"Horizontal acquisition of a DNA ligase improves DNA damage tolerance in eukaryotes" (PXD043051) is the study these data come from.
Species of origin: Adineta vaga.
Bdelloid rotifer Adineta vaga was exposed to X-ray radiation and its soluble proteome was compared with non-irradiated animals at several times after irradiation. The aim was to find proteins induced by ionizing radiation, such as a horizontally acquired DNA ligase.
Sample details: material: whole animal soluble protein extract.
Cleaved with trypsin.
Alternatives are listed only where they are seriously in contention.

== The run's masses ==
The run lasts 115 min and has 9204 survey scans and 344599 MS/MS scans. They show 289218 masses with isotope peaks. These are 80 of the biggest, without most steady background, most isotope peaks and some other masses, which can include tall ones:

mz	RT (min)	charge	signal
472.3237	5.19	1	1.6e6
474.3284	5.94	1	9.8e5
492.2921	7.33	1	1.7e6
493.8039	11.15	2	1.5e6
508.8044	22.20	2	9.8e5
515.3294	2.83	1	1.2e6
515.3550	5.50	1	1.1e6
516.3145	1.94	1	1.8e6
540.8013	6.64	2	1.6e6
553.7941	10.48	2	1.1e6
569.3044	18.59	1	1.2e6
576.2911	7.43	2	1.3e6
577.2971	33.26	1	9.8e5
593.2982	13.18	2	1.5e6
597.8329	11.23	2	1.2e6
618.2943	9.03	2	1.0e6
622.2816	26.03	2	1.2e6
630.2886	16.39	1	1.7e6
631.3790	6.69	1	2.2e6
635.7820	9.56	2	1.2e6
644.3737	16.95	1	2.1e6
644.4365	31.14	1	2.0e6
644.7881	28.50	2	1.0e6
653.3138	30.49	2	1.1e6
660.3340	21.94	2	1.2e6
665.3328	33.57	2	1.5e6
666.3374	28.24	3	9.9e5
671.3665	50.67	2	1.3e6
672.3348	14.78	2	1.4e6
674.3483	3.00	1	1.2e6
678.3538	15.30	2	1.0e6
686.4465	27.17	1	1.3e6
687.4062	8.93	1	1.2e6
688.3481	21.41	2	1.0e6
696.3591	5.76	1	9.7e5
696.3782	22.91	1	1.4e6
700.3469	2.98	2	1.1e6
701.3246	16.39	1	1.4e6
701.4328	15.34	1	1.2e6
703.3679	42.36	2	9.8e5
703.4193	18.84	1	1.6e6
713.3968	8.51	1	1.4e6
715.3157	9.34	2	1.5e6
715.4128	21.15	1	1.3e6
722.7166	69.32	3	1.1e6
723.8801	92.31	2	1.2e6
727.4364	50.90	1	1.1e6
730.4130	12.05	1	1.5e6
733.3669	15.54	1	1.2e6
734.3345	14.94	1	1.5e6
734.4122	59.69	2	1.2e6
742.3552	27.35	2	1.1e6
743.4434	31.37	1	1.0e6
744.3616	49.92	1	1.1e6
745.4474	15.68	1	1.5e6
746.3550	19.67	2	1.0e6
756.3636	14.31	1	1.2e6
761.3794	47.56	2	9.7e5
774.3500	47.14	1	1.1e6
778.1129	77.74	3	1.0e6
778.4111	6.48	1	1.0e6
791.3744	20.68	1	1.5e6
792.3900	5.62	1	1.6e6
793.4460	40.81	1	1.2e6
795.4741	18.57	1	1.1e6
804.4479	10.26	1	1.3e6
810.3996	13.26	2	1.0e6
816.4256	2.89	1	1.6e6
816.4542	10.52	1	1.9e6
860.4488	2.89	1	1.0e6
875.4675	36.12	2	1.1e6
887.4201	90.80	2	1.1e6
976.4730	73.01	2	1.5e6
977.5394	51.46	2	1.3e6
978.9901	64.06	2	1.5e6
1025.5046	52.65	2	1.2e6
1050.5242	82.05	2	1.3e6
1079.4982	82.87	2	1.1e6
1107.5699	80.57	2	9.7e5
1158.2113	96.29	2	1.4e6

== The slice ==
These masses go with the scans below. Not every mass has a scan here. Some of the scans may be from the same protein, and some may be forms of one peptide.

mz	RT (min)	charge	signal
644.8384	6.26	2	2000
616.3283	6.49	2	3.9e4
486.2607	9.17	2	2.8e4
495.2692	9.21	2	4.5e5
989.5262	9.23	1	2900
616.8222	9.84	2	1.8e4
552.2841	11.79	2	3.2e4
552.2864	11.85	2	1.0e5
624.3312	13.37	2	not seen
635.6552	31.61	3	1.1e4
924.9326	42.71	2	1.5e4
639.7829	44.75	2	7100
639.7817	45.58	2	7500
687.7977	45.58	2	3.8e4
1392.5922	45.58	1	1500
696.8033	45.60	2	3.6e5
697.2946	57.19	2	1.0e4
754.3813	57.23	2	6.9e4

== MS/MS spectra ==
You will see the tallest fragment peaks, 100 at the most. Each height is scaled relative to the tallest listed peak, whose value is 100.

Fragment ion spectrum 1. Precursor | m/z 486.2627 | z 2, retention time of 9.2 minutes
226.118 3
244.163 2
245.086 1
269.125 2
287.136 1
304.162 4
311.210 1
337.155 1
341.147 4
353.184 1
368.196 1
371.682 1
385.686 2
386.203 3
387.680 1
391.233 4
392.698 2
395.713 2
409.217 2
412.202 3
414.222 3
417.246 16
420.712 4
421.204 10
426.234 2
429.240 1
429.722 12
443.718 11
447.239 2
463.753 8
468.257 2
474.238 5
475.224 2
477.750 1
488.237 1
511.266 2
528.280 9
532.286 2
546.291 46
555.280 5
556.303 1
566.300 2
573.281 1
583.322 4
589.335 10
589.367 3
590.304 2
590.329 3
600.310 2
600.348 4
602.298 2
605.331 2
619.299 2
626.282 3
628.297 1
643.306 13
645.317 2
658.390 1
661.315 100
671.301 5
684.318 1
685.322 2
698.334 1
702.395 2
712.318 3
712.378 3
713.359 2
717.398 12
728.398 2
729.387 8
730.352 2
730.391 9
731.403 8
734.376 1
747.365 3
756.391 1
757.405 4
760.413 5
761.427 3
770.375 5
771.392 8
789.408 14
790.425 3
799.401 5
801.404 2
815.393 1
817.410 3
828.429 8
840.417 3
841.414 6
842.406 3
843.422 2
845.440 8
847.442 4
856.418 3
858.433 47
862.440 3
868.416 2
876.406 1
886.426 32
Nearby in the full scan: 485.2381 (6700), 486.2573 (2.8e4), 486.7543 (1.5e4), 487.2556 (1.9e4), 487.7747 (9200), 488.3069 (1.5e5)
Annotation:
- 304.162: y2 +ER
- 417.246: y3 +I
- 546.291: y4 +E
- 661.315: y5 +D
- 789.408: y6 +K
- 858.433: y7 +S(-h2o)
- 429.722: y7++
- 311.210: b3 +LS(-h2o)K
- 426.234: b4 +D
- 555.280: b5 +E
- 287.136: y2-NH3
- 528.280: y4-H2O
- 643.306: y5-H2O
- 771.392: y6-H2O
- 386.203: y6-H2O++
- 840.417: y7-H2O
- 841.414: y7-NH3
- 420.712: y7-H2O++
- 421.204: y7-NH3++
- 477.750: p-NH3++
ID: LS(-h2o)KDEIER, more likely than not; LSKD(-h2o)EIER, less likely
From: Heat shock protein 70 (XAT740_LOCUS32156, A0A815IB00, Adineta ricciae)

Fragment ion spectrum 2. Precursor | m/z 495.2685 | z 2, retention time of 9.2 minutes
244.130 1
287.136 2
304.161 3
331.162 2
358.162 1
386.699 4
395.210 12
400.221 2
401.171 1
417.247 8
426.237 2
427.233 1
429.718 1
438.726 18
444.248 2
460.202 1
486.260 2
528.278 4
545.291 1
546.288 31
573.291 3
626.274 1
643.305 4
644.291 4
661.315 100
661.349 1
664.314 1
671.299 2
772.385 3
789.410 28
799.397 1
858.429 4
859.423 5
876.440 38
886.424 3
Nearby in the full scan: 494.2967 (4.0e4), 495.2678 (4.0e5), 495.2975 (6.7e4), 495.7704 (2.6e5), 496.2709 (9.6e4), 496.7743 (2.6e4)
Annotation:
- 304.161: y2 +ER
- 417.247: y3 +I
- 546.288: y4 +E
- 661.315: y5 +D
- 331.162: y5++
- 789.410: y6 +K
- 395.210: y6++
- 876.440: y7 +S
- 438.726: y7++
- 444.248: b4
- 573.291: b5 +E
- 287.136: y2-NH3
- 400.221: y3-NH3
- 528.278: y4-H2O
- 643.305: y5-H2O
- 644.291: y5-NH3
- 772.385: y6-NH3
- 386.699: y6-NH3++
- 858.429: y7-H2O
- 859.423: y7-NH3
- 429.718: y7-H2O++
- 426.237: b4-H2O
- 545.291: a5
- 486.260: p-H2O++
- 244.130: KD internal
- 358.162: DEI internal
- 460.202: SKDE internal
ID: LSKDEIER, highly likely; LSKDELER, less likely
From: Heat shock protein 70 (XAT740_LOCUS32156, A0A815IB00, Adineta ricciae)

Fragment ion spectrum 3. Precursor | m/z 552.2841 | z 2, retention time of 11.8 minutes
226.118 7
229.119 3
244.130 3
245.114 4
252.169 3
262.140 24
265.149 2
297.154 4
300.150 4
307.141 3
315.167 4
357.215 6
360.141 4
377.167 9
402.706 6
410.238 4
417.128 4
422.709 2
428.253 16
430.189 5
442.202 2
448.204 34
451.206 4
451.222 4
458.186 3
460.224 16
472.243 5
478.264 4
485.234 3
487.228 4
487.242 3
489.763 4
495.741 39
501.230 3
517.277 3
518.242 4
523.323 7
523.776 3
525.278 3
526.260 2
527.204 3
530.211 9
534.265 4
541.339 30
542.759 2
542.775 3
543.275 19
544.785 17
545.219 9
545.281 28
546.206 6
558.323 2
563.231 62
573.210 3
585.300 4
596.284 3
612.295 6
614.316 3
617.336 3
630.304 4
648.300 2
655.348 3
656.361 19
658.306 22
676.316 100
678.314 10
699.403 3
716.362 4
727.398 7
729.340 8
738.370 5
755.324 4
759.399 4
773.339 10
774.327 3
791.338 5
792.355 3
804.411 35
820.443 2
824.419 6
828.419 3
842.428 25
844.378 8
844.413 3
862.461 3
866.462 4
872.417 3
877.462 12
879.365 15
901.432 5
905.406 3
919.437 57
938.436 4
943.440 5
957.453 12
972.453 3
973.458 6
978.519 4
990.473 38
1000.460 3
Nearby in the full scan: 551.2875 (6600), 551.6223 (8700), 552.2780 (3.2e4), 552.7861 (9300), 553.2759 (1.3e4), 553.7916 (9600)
Annotation:
- 262.140: y2 +DK
- 377.167: y3 +D
- 448.204: y4 +A
- 563.231: y5 +D
- 676.316: y6 +I
- 804.411: y7 +K
- 402.706: y7++
- 919.437: y8 +D
- 460.224: y8++
- 990.473: y9 +A
- 495.741: y9++
- 428.253: b4
- 541.339: b5 +I
- 656.361: b6 +D
- 727.398: b7 +A
- 842.428: b8 +D
- 957.453: b9 +D
- 244.130: y2-H2O
- 245.114: y2-NH3
- 360.141: y3-NH3
- 545.219: y5-H2O
- 546.206: y5-NH3
- 658.306: y6-H2O
- 901.432: y8-H2O
- 451.222: y8-H2O++
- 487.228: y9-NH3++
- 410.238: b4-H2O
- 523.323: b5-H2O
- 824.419: b8-H2O
- 699.403: a7
- 543.275: p-H2O++
- 229.119: ID internal
- 315.167: ADK internal
- 357.215: DKI internal
- 417.128: DADD internal
- 472.243: DKID internal
ID: LADKIDADDK, almost certain
From: Heat shock protein 70 (XAT740_LOCUS32156, A0A815IB00, Adineta ricciae)

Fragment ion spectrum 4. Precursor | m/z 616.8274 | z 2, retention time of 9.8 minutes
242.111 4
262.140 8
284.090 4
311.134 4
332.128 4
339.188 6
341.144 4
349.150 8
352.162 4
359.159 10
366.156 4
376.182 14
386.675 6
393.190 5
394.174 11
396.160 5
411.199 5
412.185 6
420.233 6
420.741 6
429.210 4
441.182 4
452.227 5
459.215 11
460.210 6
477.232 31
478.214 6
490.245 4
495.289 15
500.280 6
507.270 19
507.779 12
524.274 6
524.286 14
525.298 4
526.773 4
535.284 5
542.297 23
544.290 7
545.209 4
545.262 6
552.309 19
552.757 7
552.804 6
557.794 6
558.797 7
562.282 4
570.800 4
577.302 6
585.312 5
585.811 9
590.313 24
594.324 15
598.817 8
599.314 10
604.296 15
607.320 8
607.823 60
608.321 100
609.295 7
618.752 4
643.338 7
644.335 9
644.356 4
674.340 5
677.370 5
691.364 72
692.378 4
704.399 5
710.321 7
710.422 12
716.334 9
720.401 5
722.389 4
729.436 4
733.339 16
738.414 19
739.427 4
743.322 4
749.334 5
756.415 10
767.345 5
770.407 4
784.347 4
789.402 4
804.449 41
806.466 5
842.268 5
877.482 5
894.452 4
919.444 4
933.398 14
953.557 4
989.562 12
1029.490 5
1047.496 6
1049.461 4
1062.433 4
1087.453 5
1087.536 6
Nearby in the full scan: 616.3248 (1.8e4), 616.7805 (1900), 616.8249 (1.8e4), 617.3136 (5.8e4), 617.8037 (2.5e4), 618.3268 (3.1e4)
Annotation:
- 262.140: y2 +DK
- 376.182: y3 +N
- 477.232: y4 +T
- 590.313: y5 +I
- 691.364: y6 +T
- 804.449: y7 +I
- 989.562: y8 +K(cam)
- 495.289: y8++
- 552.309: y9++ +N
- 429.210: b3 +ENK(cam)
- 542.297: b4 +I
- 643.338: b5 +T
- 756.415: b6 +I
- 359.159: y3-NH3
- 459.215: y4-H2O
- 460.210: y4-NH3
- 674.340: y6-NH3
- 411.199: b3-H2O
- 412.185: b3-NH3
- 524.286: b4-H2O
- 738.414: b6-H2O
- 420.233: b7-H2O++
- 607.823: p-H2O++
- 608.321: p-NH3++
ID: ENK(cam)ITITNDK, more likely than not
From: Heat shock protein 70 (XAT740_LOCUS32156, A0A815IB00, Adineta ricciae), if the peptide is right

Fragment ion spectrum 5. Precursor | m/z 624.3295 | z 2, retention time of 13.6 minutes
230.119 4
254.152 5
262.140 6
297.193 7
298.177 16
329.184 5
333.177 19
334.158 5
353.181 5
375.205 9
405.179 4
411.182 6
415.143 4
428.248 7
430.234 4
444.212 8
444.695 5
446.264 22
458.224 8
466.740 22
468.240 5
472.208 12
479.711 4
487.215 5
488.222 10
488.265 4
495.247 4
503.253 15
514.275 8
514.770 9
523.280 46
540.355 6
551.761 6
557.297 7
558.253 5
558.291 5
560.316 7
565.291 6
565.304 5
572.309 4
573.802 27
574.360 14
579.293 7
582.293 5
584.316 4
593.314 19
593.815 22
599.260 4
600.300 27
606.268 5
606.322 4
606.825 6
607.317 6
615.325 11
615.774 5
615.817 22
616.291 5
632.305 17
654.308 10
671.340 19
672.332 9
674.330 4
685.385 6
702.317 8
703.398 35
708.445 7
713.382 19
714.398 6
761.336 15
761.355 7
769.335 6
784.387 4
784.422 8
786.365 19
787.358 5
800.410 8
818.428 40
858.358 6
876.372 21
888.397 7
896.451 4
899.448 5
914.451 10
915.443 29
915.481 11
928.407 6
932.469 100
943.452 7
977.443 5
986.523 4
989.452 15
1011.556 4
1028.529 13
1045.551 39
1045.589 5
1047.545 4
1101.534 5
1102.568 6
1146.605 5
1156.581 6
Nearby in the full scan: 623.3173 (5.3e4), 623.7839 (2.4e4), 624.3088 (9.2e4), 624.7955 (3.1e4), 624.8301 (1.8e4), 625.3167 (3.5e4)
Annotation:
- 262.140: y2 +DK
- 333.177: y3 +A
- 446.264: y4 +L
- 574.360: y5 +K
- 703.398: y6 +E
- 818.428: y7 +D
- 932.469: y8 +N
- 466.740: y8++
- 1045.551: y9 +I
- 523.280: y9++
- 1146.605: y10 +T
- 573.802: y10++
- 430.234: b4
- 915.481: b8
- 986.523: b9 +A
- 1101.534: b10 +D
- 428.248: y4-H2O
- 685.385: y6-H2O
- 800.410: y7-H2O
- 914.451: y8-H2O
- 915.443: y8-NH3
- 458.224: y8-NH3++
- 1028.529: y9-NH3
- 514.275: y9-H2O++
- 514.770: y9-NH3++
- 565.291: y10-NH3++
- 298.177: b3-H2O
- 784.387: b7-H2O
- 615.325: p-H2O++
- 615.817: p-NH3++
- 329.184: TIN internal
- 444.212: TIND internal
- 472.208: INDE internal
- 487.215: NDEK internal
ID: TTINDEKLADK, almost certain
From: Heat shock protein 70 (XAT740_LOCUS32156, A0A815IB00, Adineta ricciae)

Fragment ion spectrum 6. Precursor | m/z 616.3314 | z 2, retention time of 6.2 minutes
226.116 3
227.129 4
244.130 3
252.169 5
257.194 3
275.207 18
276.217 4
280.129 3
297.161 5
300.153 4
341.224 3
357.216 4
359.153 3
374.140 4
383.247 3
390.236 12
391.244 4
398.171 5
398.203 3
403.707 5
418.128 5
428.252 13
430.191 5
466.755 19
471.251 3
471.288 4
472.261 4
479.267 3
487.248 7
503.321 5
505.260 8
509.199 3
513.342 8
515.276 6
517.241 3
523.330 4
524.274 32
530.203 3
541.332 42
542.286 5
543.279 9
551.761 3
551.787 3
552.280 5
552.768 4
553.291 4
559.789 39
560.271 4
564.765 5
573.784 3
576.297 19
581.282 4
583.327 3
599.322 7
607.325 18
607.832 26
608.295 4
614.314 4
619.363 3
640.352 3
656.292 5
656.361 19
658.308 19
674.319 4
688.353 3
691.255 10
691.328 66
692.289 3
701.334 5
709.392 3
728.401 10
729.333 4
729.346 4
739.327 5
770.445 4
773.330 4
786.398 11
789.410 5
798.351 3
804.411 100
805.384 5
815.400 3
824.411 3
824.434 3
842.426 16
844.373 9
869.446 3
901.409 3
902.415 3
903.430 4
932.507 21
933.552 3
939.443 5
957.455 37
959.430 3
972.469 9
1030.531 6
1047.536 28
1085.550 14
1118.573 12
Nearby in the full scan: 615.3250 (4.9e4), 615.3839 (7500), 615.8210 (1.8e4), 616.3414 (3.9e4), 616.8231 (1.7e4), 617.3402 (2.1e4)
Compared with scan 3, the neutral mass is about 128.09 Da heavier. Shared peaks include scan 3's b4, b5, b6, b8 and b9. Shifted by that mass: that scan's y2 to 390.236 (y3 here), y3 to 505.260 (y4 here), y4 to 576.297 (y5 here), y5 to 691.328 (y6 here), y6 to 804.411 (y7 here).
Annotation:
- 275.207: y2 +KK
- 390.236: y3 +D
- 505.260: y4 +D
- 576.297: y5 +A
- 691.328: y6 +D
- 804.411: y7 +I
- 932.507: y8 +K
- 466.755: y8++
- 1047.536: y9 +D
- 524.274: y9++
- 1118.573: y10 +A
- 559.789: y10++
- 300.153: b3 +LAD
- 428.252: b4 +K
- 541.332: b5 +I
- 656.361: b6 +D
- 842.426: b8 +AD
- 957.455: b9 +D
- 1085.550: b10 +K
- 543.279: b10++
- 487.248: y4-H2O
- 786.398: y7-H2O
- 523.330: b5-H2O
- 709.392: b7-H2O
- 824.411: b8-H2O
- 939.443: b9-H2O
- 513.342: a5
- 607.325: p-H2O++
- 244.130: DK internal
- 357.216: DKI internal
- 430.191: ADDK internal
- 607.832: p-H2O++ isotope
ID: LADKIDADDKK, almost certain
From: Heat shock protein 70 (XAT740_LOCUS32156, A0A815IB00, Adineta ricciae)

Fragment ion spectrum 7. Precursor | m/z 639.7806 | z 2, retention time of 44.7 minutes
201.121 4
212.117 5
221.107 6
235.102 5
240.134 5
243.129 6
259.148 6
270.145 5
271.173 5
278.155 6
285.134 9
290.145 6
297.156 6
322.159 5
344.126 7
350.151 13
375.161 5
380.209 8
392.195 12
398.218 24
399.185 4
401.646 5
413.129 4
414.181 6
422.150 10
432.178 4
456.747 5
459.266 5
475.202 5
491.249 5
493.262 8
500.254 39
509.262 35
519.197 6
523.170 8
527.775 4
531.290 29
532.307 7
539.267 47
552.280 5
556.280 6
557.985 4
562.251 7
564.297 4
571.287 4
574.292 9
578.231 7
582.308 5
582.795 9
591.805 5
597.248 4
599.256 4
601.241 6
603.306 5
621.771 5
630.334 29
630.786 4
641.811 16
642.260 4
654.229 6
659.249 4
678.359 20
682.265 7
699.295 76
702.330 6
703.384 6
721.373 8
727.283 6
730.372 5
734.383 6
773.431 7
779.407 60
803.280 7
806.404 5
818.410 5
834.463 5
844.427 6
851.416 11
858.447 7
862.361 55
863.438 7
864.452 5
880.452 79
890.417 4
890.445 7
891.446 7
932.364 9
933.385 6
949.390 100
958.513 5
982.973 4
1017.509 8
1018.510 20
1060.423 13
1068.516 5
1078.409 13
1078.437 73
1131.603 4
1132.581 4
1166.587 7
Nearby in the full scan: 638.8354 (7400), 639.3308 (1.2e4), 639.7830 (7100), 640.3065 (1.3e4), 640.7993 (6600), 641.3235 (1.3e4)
Annotation:
- 278.155: y2 +MK
- 392.195: y3 +N
- 539.267: y4 +F
- 699.295: y5 +C(cam)
- 350.151: y5++
- 862.361: y6 +Y
- 949.390: y7 +S
- 475.202: y7++
- 1078.437: y8 +E
- 201.121: b2 +SL
- 682.265: y5-NH3
- 932.364: y7-NH3
- 1060.423: y8-H2O
- 399.185: b4-H2O
- 562.251: b5-H2O
- 422.150: C(cam)FN internal
ID: SLESYC(cam)FNMK, almost certain
From: Heat shock protein 70 (XAT740_LOCUS32156, A0A815IB00, Adineta ricciae)

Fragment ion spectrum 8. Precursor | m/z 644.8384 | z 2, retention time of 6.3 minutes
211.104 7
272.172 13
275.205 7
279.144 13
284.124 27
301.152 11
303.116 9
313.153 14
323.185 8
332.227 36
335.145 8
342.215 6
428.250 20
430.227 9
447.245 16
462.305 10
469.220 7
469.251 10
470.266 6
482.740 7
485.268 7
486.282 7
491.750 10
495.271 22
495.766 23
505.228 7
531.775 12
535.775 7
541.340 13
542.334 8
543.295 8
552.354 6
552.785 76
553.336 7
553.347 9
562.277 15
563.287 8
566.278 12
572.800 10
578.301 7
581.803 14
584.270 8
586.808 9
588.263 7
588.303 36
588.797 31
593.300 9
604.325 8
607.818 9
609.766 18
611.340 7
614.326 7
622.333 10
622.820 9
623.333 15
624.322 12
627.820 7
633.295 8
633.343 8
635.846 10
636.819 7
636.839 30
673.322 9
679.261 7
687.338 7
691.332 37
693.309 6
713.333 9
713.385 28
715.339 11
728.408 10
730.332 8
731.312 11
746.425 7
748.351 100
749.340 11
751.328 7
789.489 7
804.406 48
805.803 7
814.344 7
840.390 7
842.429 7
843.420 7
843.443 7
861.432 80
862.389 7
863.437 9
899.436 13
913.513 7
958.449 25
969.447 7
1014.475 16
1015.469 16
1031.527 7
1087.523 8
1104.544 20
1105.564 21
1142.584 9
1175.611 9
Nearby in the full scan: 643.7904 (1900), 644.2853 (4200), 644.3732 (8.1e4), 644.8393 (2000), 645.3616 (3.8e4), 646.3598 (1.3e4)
Annotation:
- 275.205: y2 +KK
- 748.351: y6
- 861.432: y7 +I
- 495.271: y8++ +K
- 1104.544: y9 +D
- 552.785: y9++
- 1175.611: y10 +A
- 588.303: y10++
- 428.250: b4
- 541.340: b5 +I
- 713.385: b6 +D(cam)
- 899.436: b8 +AD
- 1014.475: b9 +D
- 1142.584: b10 +K
- 730.332: y6-H2O
- 731.312: y6-NH3
- 843.420: y7-H2O
- 1087.523: y9-NH3
- 635.846: p-H2O++
ID: LADKID(cam)ADDKK, about even; LADKIDADDK(cam)K, less likely; LADKIDADD(cam)KK, less likely
From: Heat shock protein 70 (XAT740_LOCUS32156, A0A815IB00, Adineta ricciae), if the peptide is right

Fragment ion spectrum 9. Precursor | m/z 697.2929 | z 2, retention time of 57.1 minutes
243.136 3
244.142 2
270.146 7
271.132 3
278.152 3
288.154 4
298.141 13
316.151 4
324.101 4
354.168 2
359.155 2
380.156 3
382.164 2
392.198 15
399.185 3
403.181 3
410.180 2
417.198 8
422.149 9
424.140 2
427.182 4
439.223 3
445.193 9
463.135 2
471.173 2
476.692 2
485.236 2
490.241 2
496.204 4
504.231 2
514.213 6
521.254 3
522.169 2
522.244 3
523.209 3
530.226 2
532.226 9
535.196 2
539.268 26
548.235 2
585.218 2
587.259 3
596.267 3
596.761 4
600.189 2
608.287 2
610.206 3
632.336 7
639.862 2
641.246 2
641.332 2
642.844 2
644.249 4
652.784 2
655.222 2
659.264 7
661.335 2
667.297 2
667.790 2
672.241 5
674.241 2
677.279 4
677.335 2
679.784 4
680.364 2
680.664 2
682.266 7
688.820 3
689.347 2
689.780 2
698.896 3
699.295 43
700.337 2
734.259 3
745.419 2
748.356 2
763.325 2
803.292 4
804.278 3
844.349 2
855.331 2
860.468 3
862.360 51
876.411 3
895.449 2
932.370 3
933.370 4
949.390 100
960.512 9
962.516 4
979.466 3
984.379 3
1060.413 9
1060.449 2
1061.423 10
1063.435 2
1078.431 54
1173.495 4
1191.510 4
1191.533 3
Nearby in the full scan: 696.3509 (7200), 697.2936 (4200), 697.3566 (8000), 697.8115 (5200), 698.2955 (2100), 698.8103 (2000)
Against scan 7, this peptide measures about 115.02 Da heavier. Shared peaks include scan 7's y2, y3, y4, y5, y6, y7 and y8. Shifted by that mass: that scan's b2 to 316.151 (b3 here).
Annotation:
- 278.152: y2 +MK
- 392.198: y3 +N
- 539.268: y4 +F
- 699.295: y5 +C(cam)
- 862.360: y6 +Y
- 949.390: y7 +S
- 1078.431: y8 +E
- 1191.510: y9 +L
- 596.267: y9++
- 316.151: b3 +N(deam)SL
- 445.193: b4 +E
- 532.226: b5 +S
- 855.331: b7 +YC(cam)
- 521.254: y4-H2O
- 522.244: y4-NH3
- 682.266: y5-NH3
- 932.370: y7-NH3
- 1060.413: y8-H2O
- 1061.423: y8-NH3
- 1173.495: y9-H2O
- 587.259: y9-H2O++
- 298.141: b3-H2O
- 427.182: b4-H2O
- 514.213: b5-H2O
- 677.279: b6-H2O
- 984.379: b8-H2O
- 288.154: a3
- 417.198: a4
- 504.231: a5
- 243.136: LE internal
- 324.101: YC(cam) internal
- 422.149: C(cam)FN internal
- 471.173: YC(cam)F internal
- 585.218: YC(cam)FN internal
ID: N(deam)SLESYC(cam)FNMK, almost certain
From: Heat shock protein 70 (XAT740_LOCUS32156, A0A815IB00, Adineta ricciae)

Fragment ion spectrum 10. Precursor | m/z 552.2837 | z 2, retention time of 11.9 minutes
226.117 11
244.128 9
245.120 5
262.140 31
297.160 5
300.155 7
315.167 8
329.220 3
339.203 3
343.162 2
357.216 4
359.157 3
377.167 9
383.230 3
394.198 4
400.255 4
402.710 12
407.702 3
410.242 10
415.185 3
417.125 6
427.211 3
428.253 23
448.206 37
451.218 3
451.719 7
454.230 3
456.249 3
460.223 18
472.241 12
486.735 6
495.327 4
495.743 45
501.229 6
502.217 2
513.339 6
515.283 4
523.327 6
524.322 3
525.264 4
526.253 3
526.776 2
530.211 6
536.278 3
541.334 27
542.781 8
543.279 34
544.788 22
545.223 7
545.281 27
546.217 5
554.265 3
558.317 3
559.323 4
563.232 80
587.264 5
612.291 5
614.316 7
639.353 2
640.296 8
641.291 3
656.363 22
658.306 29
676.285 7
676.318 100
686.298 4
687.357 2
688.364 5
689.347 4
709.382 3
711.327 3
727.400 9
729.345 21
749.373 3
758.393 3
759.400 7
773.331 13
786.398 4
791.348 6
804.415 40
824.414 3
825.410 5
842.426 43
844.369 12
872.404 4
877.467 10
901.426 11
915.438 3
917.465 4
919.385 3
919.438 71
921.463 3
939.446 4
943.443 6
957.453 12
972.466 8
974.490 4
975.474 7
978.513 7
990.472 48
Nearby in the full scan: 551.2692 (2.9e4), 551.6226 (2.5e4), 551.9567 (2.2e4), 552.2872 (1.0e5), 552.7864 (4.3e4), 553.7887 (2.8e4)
Same precursor as scan 3 and at about the same time. Shared peaks include that scan's y5, y6, y7, y7++, y8, y8++, y9 and y9++.
Annotation:
- 262.140: y2 +DK
- 377.167: y3 +D
- 448.206: y4 +A
- 563.232: y5 +D
- 676.318: y6 +I
- 804.415: y7 +K
- 402.710: y7++
- 919.438: y8 +D
- 460.223: y8++
- 990.472: y9 +A
- 495.743: y9++
- 300.155: b3 +LAD
- 428.253: b4 +K
- 541.334: b5 +I
- 656.363: b6 +D
- 727.400: b7 +A
- 842.426: b8 +D
- 957.453: b9 +D
- 244.128: y2-H2O
- 359.157: y3-H2O
- 545.223: y5-H2O
- 658.306: y6-H2O
- 786.398: y7-H2O
- 394.198: y7-NH3++
- 901.426: y8-H2O
- 451.218: y8-H2O++
- 972.466: y9-H2O
- 486.735: y9-H2O++
- 410.242: b4-H2O
- 523.327: b5-H2O
- 709.382: b7-H2O
- 824.414: b8-H2O
- 825.410: b8-NH3
- 939.446: b9-H2O
- 400.255: a4
- 513.339: a5
- 543.279: p-H2O++
- 315.167: ADK internal
- 357.216: DKI internal
- 415.185: IDAD internal
- 417.125: DADD internal
- 472.241: DKID internal
ID: LADKIDADDK, almost certain
From: Heat shock protein 70 (XAT740_LOCUS32156, A0A815IB00, Adineta ricciae)

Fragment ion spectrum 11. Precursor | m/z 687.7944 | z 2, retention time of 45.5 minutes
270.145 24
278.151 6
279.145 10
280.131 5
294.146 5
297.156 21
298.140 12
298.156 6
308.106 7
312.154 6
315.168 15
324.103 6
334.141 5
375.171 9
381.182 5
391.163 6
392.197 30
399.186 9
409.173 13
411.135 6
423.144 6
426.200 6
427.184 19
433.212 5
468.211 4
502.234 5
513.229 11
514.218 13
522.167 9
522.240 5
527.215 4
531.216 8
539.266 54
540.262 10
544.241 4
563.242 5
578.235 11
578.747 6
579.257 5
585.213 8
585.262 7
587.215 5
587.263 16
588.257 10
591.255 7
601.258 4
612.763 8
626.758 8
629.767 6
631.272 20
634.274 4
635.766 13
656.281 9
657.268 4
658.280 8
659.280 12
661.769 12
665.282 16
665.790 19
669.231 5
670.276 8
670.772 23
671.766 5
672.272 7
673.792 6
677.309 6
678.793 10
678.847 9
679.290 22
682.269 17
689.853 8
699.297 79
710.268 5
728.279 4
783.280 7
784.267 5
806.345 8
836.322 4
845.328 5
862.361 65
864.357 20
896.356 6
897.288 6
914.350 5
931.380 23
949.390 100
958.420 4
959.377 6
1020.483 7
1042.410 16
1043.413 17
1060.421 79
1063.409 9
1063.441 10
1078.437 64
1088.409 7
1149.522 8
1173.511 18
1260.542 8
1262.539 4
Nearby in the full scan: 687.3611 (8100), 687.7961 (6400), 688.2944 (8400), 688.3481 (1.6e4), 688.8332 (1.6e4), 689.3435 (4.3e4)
Compared with scan 9, the neutral mass is about 19.00 Da lighter. Shared peaks include that scan's y2, y3, y4, y5, y6 and y7. Shifted by that mass: scan 9's b4 to 426.200, b5 to 513.229, b7 to 836.322.
Annotation:
- 278.151: y2 +MK
- 392.197: y3 +N
- 539.266: y4 +F
- 699.297: y5 +C(cam)
- 862.361: y6 +Y
- 949.390: y7 +S
- 1060.421: y8 +E(-h2o)
- 1173.511: y9 +L
- 587.263: y9++
- 1260.542: y10 +S
- 315.168: b3 +NSL
- 426.200: b4 +E(-h2o)
- 513.229: b5 +S
- 836.322: b7 +YC(cam)
- 375.171: y3-NH3
- 522.240: y4-NH3
- 682.269: y5-NH3
- 845.328: y6-NH3
- 931.380: y7-H2O
- 1042.410: y8-H2O
- 1043.413: y8-NH3
- 578.747: y9-NH3++
- 297.156: b3-H2O
- 298.140: b3-NH3
- 409.173: b4-NH3
- 658.280: b6-H2O
- 678.793: p-H2O++
- 679.290: p-NH3++
- 294.146: SLE(-h2o)-H2O internal
- 308.106: C(cam)F internal
- 312.154: SLE(-h2o) internal
- 324.103: YC(cam) internal
- 399.186: SLE(-h2o)S internal
- 411.135: SYC(cam) internal
- 522.167: E(-h2o)SYC(cam) internal
- 585.213: YC(cam)FN internal
ID: NSLE(-h2o)SYC(cam)FNMK, more likely than not; NSLES(-h2o)YC(cam)FNMK, less likely
From: Heat shock protein 70 (XAT740_LOCUS32156, A0A815IB00, Adineta ricciae)

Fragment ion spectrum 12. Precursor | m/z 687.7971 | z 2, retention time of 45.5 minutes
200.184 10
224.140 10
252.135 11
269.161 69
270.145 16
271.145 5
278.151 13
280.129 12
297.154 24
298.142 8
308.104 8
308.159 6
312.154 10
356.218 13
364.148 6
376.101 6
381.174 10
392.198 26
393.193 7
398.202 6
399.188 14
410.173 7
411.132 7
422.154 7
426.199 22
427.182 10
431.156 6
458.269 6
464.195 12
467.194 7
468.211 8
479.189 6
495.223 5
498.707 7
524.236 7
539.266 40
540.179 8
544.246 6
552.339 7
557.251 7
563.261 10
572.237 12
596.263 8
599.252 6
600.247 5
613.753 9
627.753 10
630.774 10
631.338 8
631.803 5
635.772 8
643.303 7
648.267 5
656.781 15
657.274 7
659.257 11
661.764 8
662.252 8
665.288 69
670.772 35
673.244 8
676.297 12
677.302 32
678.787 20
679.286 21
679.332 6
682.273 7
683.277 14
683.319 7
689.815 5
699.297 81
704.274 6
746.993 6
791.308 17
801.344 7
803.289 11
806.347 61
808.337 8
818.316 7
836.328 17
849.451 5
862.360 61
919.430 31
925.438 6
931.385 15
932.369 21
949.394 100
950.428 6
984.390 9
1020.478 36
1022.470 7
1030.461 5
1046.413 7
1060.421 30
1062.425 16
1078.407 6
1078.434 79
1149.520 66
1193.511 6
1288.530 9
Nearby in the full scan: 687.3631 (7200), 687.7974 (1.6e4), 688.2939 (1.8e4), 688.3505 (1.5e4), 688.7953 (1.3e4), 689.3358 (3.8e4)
Compared with scan 9, the neutral mass is about 18.99 Da lighter. The peaks in common include scan 9's y2, y3, y4, y5, y6, y7, y8 and y9++. Shifted by that mass: that scan's b3 to 297.154, b4 to 426.199, b7 to 836.328.
Annotation:
- 278.151: y2 +MK
- 392.198: y3 +N
- 539.266: y4 +F
- 699.297: y5 +C(cam)
- 862.360: y6 +Y
- 949.394: y7 +S
- 1078.434: y8 +E
- 596.263: y9++ +L
- 630.774: y10++ +S(-h2o)
- 297.154: b3 +NS(-h2o)L
- 426.199: b4 +E
- 676.297: b6 +SY
- 836.328: b7 +C(cam)
- 682.273: y5-NH3
- 931.385: y7-H2O
- 932.369: y7-NH3
- 1060.421: y8-H2O
- 280.129: b3-NH3
- 495.223: b5-H2O
- 818.316: b7-H2O
- 269.161: a3
- 398.202: a4
- 678.787: p-H2O++
- 679.286: p-NH3++
- 308.104: C(cam)F internal
- 312.154: S(-h2o)LE internal
- 399.188: S(-h2o)LES internal
- 411.132: SYC(cam) internal
- 540.179: ESYC(cam) internal
ID: NS(-h2o)LESYC(cam)FNMK, highly likely
From: Heat shock protein 70 (XAT740_LOCUS32156, A0A815IB00, Adineta ricciae)

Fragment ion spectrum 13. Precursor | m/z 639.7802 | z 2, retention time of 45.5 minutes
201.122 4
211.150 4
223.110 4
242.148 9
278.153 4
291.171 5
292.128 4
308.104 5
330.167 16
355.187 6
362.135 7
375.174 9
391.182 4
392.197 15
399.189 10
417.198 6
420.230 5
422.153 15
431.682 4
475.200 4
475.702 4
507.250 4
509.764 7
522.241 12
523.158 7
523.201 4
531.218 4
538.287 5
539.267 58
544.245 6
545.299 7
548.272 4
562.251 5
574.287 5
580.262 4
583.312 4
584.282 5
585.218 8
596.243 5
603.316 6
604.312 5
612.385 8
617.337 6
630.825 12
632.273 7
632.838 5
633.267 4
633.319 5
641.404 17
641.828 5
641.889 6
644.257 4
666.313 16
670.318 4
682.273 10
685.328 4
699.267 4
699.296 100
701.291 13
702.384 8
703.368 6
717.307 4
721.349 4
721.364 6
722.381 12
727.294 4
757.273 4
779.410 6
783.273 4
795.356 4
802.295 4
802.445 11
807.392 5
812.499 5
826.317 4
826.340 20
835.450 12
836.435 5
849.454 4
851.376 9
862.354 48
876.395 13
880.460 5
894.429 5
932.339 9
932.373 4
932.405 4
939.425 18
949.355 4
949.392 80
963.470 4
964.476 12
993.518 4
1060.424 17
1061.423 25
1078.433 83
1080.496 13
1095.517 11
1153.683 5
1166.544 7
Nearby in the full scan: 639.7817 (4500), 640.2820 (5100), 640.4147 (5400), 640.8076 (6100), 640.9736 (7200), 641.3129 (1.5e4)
The same precursor as scan 7. Shared peaks include scan 7's y2, y3, y4, y5, y6, y7, y7++ and y8.
Annotation:
- 278.153: y2 +MK
- 392.197: y3 +N
- 539.267: y4 +F
- 699.296: y5 +C(cam)
- 862.354: y6 +Y
- 431.682: y6++
- 949.392: y7 +S
- 475.200: y7++
- 1078.433: y8 +E
- 201.122: b2 +SL
- 330.167: b3 +E
- 417.198: b4 +S
- 580.262: b5 +Y
- 375.174: y3-NH3
- 522.241: y4-NH3
- 682.273: y5-NH3
- 932.373: y7-NH3
- 1060.424: y8-H2O
- 399.189: b4-H2O
- 562.251: b5-H2O
- 308.104: C(cam)F internal
- 422.153: C(cam)FN internal
- 475.702: y7++ isotope
ID: SLESYC(cam)FNMK, almost certain
From: Heat shock protein 70 (XAT740_LOCUS32156, A0A815IB00, Adineta ricciae)

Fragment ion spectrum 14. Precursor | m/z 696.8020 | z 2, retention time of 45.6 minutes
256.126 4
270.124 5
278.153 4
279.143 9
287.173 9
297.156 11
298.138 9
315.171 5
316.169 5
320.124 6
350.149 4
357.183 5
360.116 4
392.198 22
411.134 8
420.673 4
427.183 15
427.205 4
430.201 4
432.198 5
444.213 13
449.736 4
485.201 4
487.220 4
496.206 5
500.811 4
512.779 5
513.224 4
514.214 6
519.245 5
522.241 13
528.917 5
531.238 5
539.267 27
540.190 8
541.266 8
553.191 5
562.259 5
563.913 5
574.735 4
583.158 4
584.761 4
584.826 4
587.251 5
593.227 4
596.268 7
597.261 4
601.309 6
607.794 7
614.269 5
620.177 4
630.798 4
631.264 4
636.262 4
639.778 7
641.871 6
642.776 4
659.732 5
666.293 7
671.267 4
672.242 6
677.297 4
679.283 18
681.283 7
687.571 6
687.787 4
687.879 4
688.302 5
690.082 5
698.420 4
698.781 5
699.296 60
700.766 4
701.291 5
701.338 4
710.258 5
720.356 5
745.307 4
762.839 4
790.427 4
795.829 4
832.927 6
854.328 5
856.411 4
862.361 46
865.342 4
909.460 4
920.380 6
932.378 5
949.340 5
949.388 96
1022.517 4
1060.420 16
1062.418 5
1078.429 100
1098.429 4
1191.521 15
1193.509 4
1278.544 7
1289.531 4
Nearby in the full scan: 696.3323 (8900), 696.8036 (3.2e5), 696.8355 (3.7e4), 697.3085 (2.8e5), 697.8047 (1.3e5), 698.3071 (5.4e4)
Against scan 9, this peptide measures about 0.98 Da lighter. Recurring here: that scan's y3, y4, y5, y6, y7, y8, y9 and y9++. Moved by the same mass: scan 9's b3 to 315.171, b4 to 444.213, b5 to 531.238.
Annotation:
- 278.153: y2 +MK
- 392.198: y3 +N
- 539.267: y4 +F
- 699.296: y5 +C(cam)
- 350.149: y5++
- 862.361: y6 +Y
- 949.388: y7 +S
- 1078.429: y8 +E
- 1191.521: y9 +L
- 596.268: y9++
- 1278.544: y10 +S
- 639.778: y10++
- 315.171: b3 +NSL
- 444.213: b4 +E
- 531.238: b5 +S
- 854.328: b7 +YC(cam)
- 522.241: y4-NH3
- 932.378: y7-NH3
- 1060.420: y8-H2O
- 587.251: y9-H2O++
- 631.264: y10-NH3++
- 297.156: b3-H2O
- 298.138: b3-NH3
- 427.183: b4-NH3
- 513.224: b5-H2O
- 514.214: b5-NH3
- 1098.429: b9-NH3
- 287.173: a3
- 687.787: p-H2O++
- 411.134: SYC(cam) internal
- 553.191: C(cam)FNM internal
ID: NSLESYC(cam)FNMK, almost certain
From: Heat shock protein 70 (XAT740_LOCUS32156, A0A815IB00, Adineta ricciae)

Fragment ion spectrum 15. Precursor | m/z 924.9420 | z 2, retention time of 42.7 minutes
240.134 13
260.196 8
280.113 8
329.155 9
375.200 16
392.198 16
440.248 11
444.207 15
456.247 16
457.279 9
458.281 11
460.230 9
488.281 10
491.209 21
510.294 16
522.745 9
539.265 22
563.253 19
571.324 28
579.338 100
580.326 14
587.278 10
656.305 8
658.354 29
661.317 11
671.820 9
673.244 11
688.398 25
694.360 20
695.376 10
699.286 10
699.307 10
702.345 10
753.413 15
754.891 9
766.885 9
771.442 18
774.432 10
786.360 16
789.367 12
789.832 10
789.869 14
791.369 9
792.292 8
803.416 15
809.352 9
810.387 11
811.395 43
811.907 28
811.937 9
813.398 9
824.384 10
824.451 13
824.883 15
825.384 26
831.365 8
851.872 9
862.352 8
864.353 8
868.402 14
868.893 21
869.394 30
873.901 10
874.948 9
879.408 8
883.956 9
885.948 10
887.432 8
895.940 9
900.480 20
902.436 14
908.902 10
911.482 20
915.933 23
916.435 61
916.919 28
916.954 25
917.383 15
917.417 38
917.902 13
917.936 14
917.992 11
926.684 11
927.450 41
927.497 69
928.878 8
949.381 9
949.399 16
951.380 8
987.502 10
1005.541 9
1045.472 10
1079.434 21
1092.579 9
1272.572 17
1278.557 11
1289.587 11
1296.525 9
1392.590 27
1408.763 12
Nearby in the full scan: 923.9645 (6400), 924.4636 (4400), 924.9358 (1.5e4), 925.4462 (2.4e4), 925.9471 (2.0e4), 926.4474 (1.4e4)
Compared with scan 14, this peptide measures about 456.28 Da heavier. Shared peaks include that scan's y3, y4, y5, y6, y7 and y10. Moved by the same mass: that scan's b3 to 771.442 (b7 here), b4 to 900.480 (b8 here), b5 to 987.502 (b9 here).
Annotation:
- 392.198: y3 +NMK
- 539.265: y4 +F
- 699.286: y5 +C(cam)
- 862.352: y6 +Y
- 949.399: y7 +S
- 1278.557: y10 +SLE
- 1392.590: y11 +N
- 789.367: y12++ +K(cam)
- 824.883: y13++ +A
- 868.402: y14++ +S
- 457.279: b4
- 571.324: b5 +N
- 658.354: b6 +S
- 771.442: b7 +L
- 900.480: b8 +E
- 987.502: b9 +S
- 786.360: b13++
- 851.872: b14++ +M
- 440.248: b4-NH3
- 753.413: b7-H2O
- 915.933: p-H2O++
- 916.435: p-NH3++
- 444.207: NSLE internal
- 789.869: y12++ isotope
- 825.384: y13++ isotope
ID: ISAK(cam)NSLESYC(cam)FNMK, highly likely
From: Heat shock protein 70 (XAT740_LOCUS32156, A0A815IB00, Adineta ricciae)

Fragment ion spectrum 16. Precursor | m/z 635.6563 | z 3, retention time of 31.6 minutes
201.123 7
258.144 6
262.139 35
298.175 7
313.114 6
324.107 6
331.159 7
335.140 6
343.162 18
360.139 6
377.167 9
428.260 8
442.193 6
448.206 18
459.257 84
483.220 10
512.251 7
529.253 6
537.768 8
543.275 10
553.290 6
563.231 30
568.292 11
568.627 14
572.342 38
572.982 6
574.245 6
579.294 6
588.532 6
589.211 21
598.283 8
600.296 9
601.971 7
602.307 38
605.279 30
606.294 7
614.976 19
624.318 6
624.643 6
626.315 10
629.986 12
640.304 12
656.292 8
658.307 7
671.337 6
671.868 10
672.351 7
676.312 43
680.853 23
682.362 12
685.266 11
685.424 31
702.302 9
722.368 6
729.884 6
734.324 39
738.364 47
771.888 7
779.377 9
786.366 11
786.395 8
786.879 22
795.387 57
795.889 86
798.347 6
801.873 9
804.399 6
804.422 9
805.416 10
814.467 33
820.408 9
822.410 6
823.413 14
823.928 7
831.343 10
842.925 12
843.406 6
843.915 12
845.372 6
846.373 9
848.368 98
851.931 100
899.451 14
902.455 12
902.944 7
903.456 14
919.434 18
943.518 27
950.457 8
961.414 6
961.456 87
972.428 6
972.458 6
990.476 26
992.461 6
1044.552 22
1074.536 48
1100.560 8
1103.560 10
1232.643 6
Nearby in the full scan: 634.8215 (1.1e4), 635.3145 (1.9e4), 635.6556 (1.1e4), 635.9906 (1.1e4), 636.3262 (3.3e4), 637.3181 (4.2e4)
Compared with scan 5, this peptide measures about 657.30 Da heavier. Shared peaks include scan 5's y2. Shifted by that mass, divided by the ion's charge: scan 5's y3 to 990.476 (y9 here), y4 to 1103.560 (y10 here), y8++ to 795.387 (y14++ here), y9++ to 851.931 (y15++ here), y10++ to 902.455 (y16++ here).
Annotation:
- 262.139: y2 +DK
- 377.167: y3 +D
- 448.206: y4 +A
- 563.231: y5 +D
- 676.312: y6 +I
- 804.399: y7 +K
- 919.434: y8 +D
- 990.476: y9 +A
- 1103.560: y10 +L
- 680.853: y12++ +EK
- 738.364: y13++ +D
- 795.387: y14++ +N
- 851.931: y15++ +I
- 568.292: y15+++
- 902.455: y16++ +T
- 601.971: y16+++
- 671.868: b12++
- 822.410: b15++ +DAD
- 360.139: y3-NH3
- 658.307: y6-H2O
- 786.395: y7-H2O
- 972.458: y9-H2O
- 543.275: y10-H2O++
- 786.879: y14-NH3++
- 842.925: y15-H2O++
- 843.406: y15-NH3++
- 298.175: b3-H2O
- 656.292: b6-H2O
- 629.986: p-NH3+++
- 343.162: IND internal
- 568.627: y15+++ isotope
- 795.889: y14++ isotope
ID: TTINDEKLADKIDADDK, almost certain
From: Heat shock protein 70 (XAT740_LOCUS32156, A0A815IB00, Adineta ricciae)

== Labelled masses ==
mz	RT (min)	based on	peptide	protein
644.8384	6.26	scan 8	LADKID(cam)ADDKK (only a guess)	Heat shock protein 70 (A0A815IB00), if the peptide is right
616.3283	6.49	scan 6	LADKIDADDKK	Heat shock protein 70 (A0A815IB00)
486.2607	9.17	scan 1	LS(-h2o)KDEIER (site uncertain)	Heat shock protein 70 (A0A815IB00)
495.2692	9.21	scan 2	LSKDEIER	Heat shock protein 70 (A0A815IB00)
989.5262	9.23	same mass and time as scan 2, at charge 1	LSKDEIER	Heat shock protein 70 (A0A815IB00)
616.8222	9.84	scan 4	ENK(cam)ITITNDK (uncertain)	Heat shock protein 70 (A0A815IB00), if the peptide is right
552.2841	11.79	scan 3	LADKIDADDK	Heat shock protein 70 (A0A815IB00)
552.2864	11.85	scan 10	LADKIDADDK	Heat shock protein 70 (A0A815IB00)
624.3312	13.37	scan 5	TTINDEKLADK	Heat shock protein 70 (A0A815IB00)
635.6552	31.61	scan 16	TTINDEKLADKIDADDK	Heat shock protein 70 (A0A815IB00)
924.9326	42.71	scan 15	ISAK(cam)NSLESYC(cam)FNMK	Heat shock protein 70 (A0A815IB00)
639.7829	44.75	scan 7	SLESYC(cam)FNMK	Heat shock protein 70 (A0A815IB00)
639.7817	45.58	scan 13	SLESYC(cam)FNMK	Heat shock protein 70 (A0A815IB00)
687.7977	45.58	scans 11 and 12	NS(-h2o)LESYC(cam)FNMK	Heat shock protein 70 (A0A815IB00)
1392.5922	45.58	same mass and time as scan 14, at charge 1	NSLESYC(cam)FNMK	Heat shock protein 70 (A0A815IB00)
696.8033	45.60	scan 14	NSLESYC(cam)FNMK	Heat shock protein 70 (A0A815IB00)
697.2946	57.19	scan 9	N(deam)SLESYC(cam)FNMK	Heat shock protein 70 (A0A815IB00)
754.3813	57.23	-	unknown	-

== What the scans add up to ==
- Scans 1, 2, 3, 5, 6, 7, 9, 10, 11, 12, 13, 14, 15 and 16: 8 peptides of Heat shock protein 70 (XAT740_LOCUS32156, A0A815IB00, Adineta ricciae). These scans cover residues 511-518 and 537-569 of its 648 residues. Scans 4 and 8 may belong here too.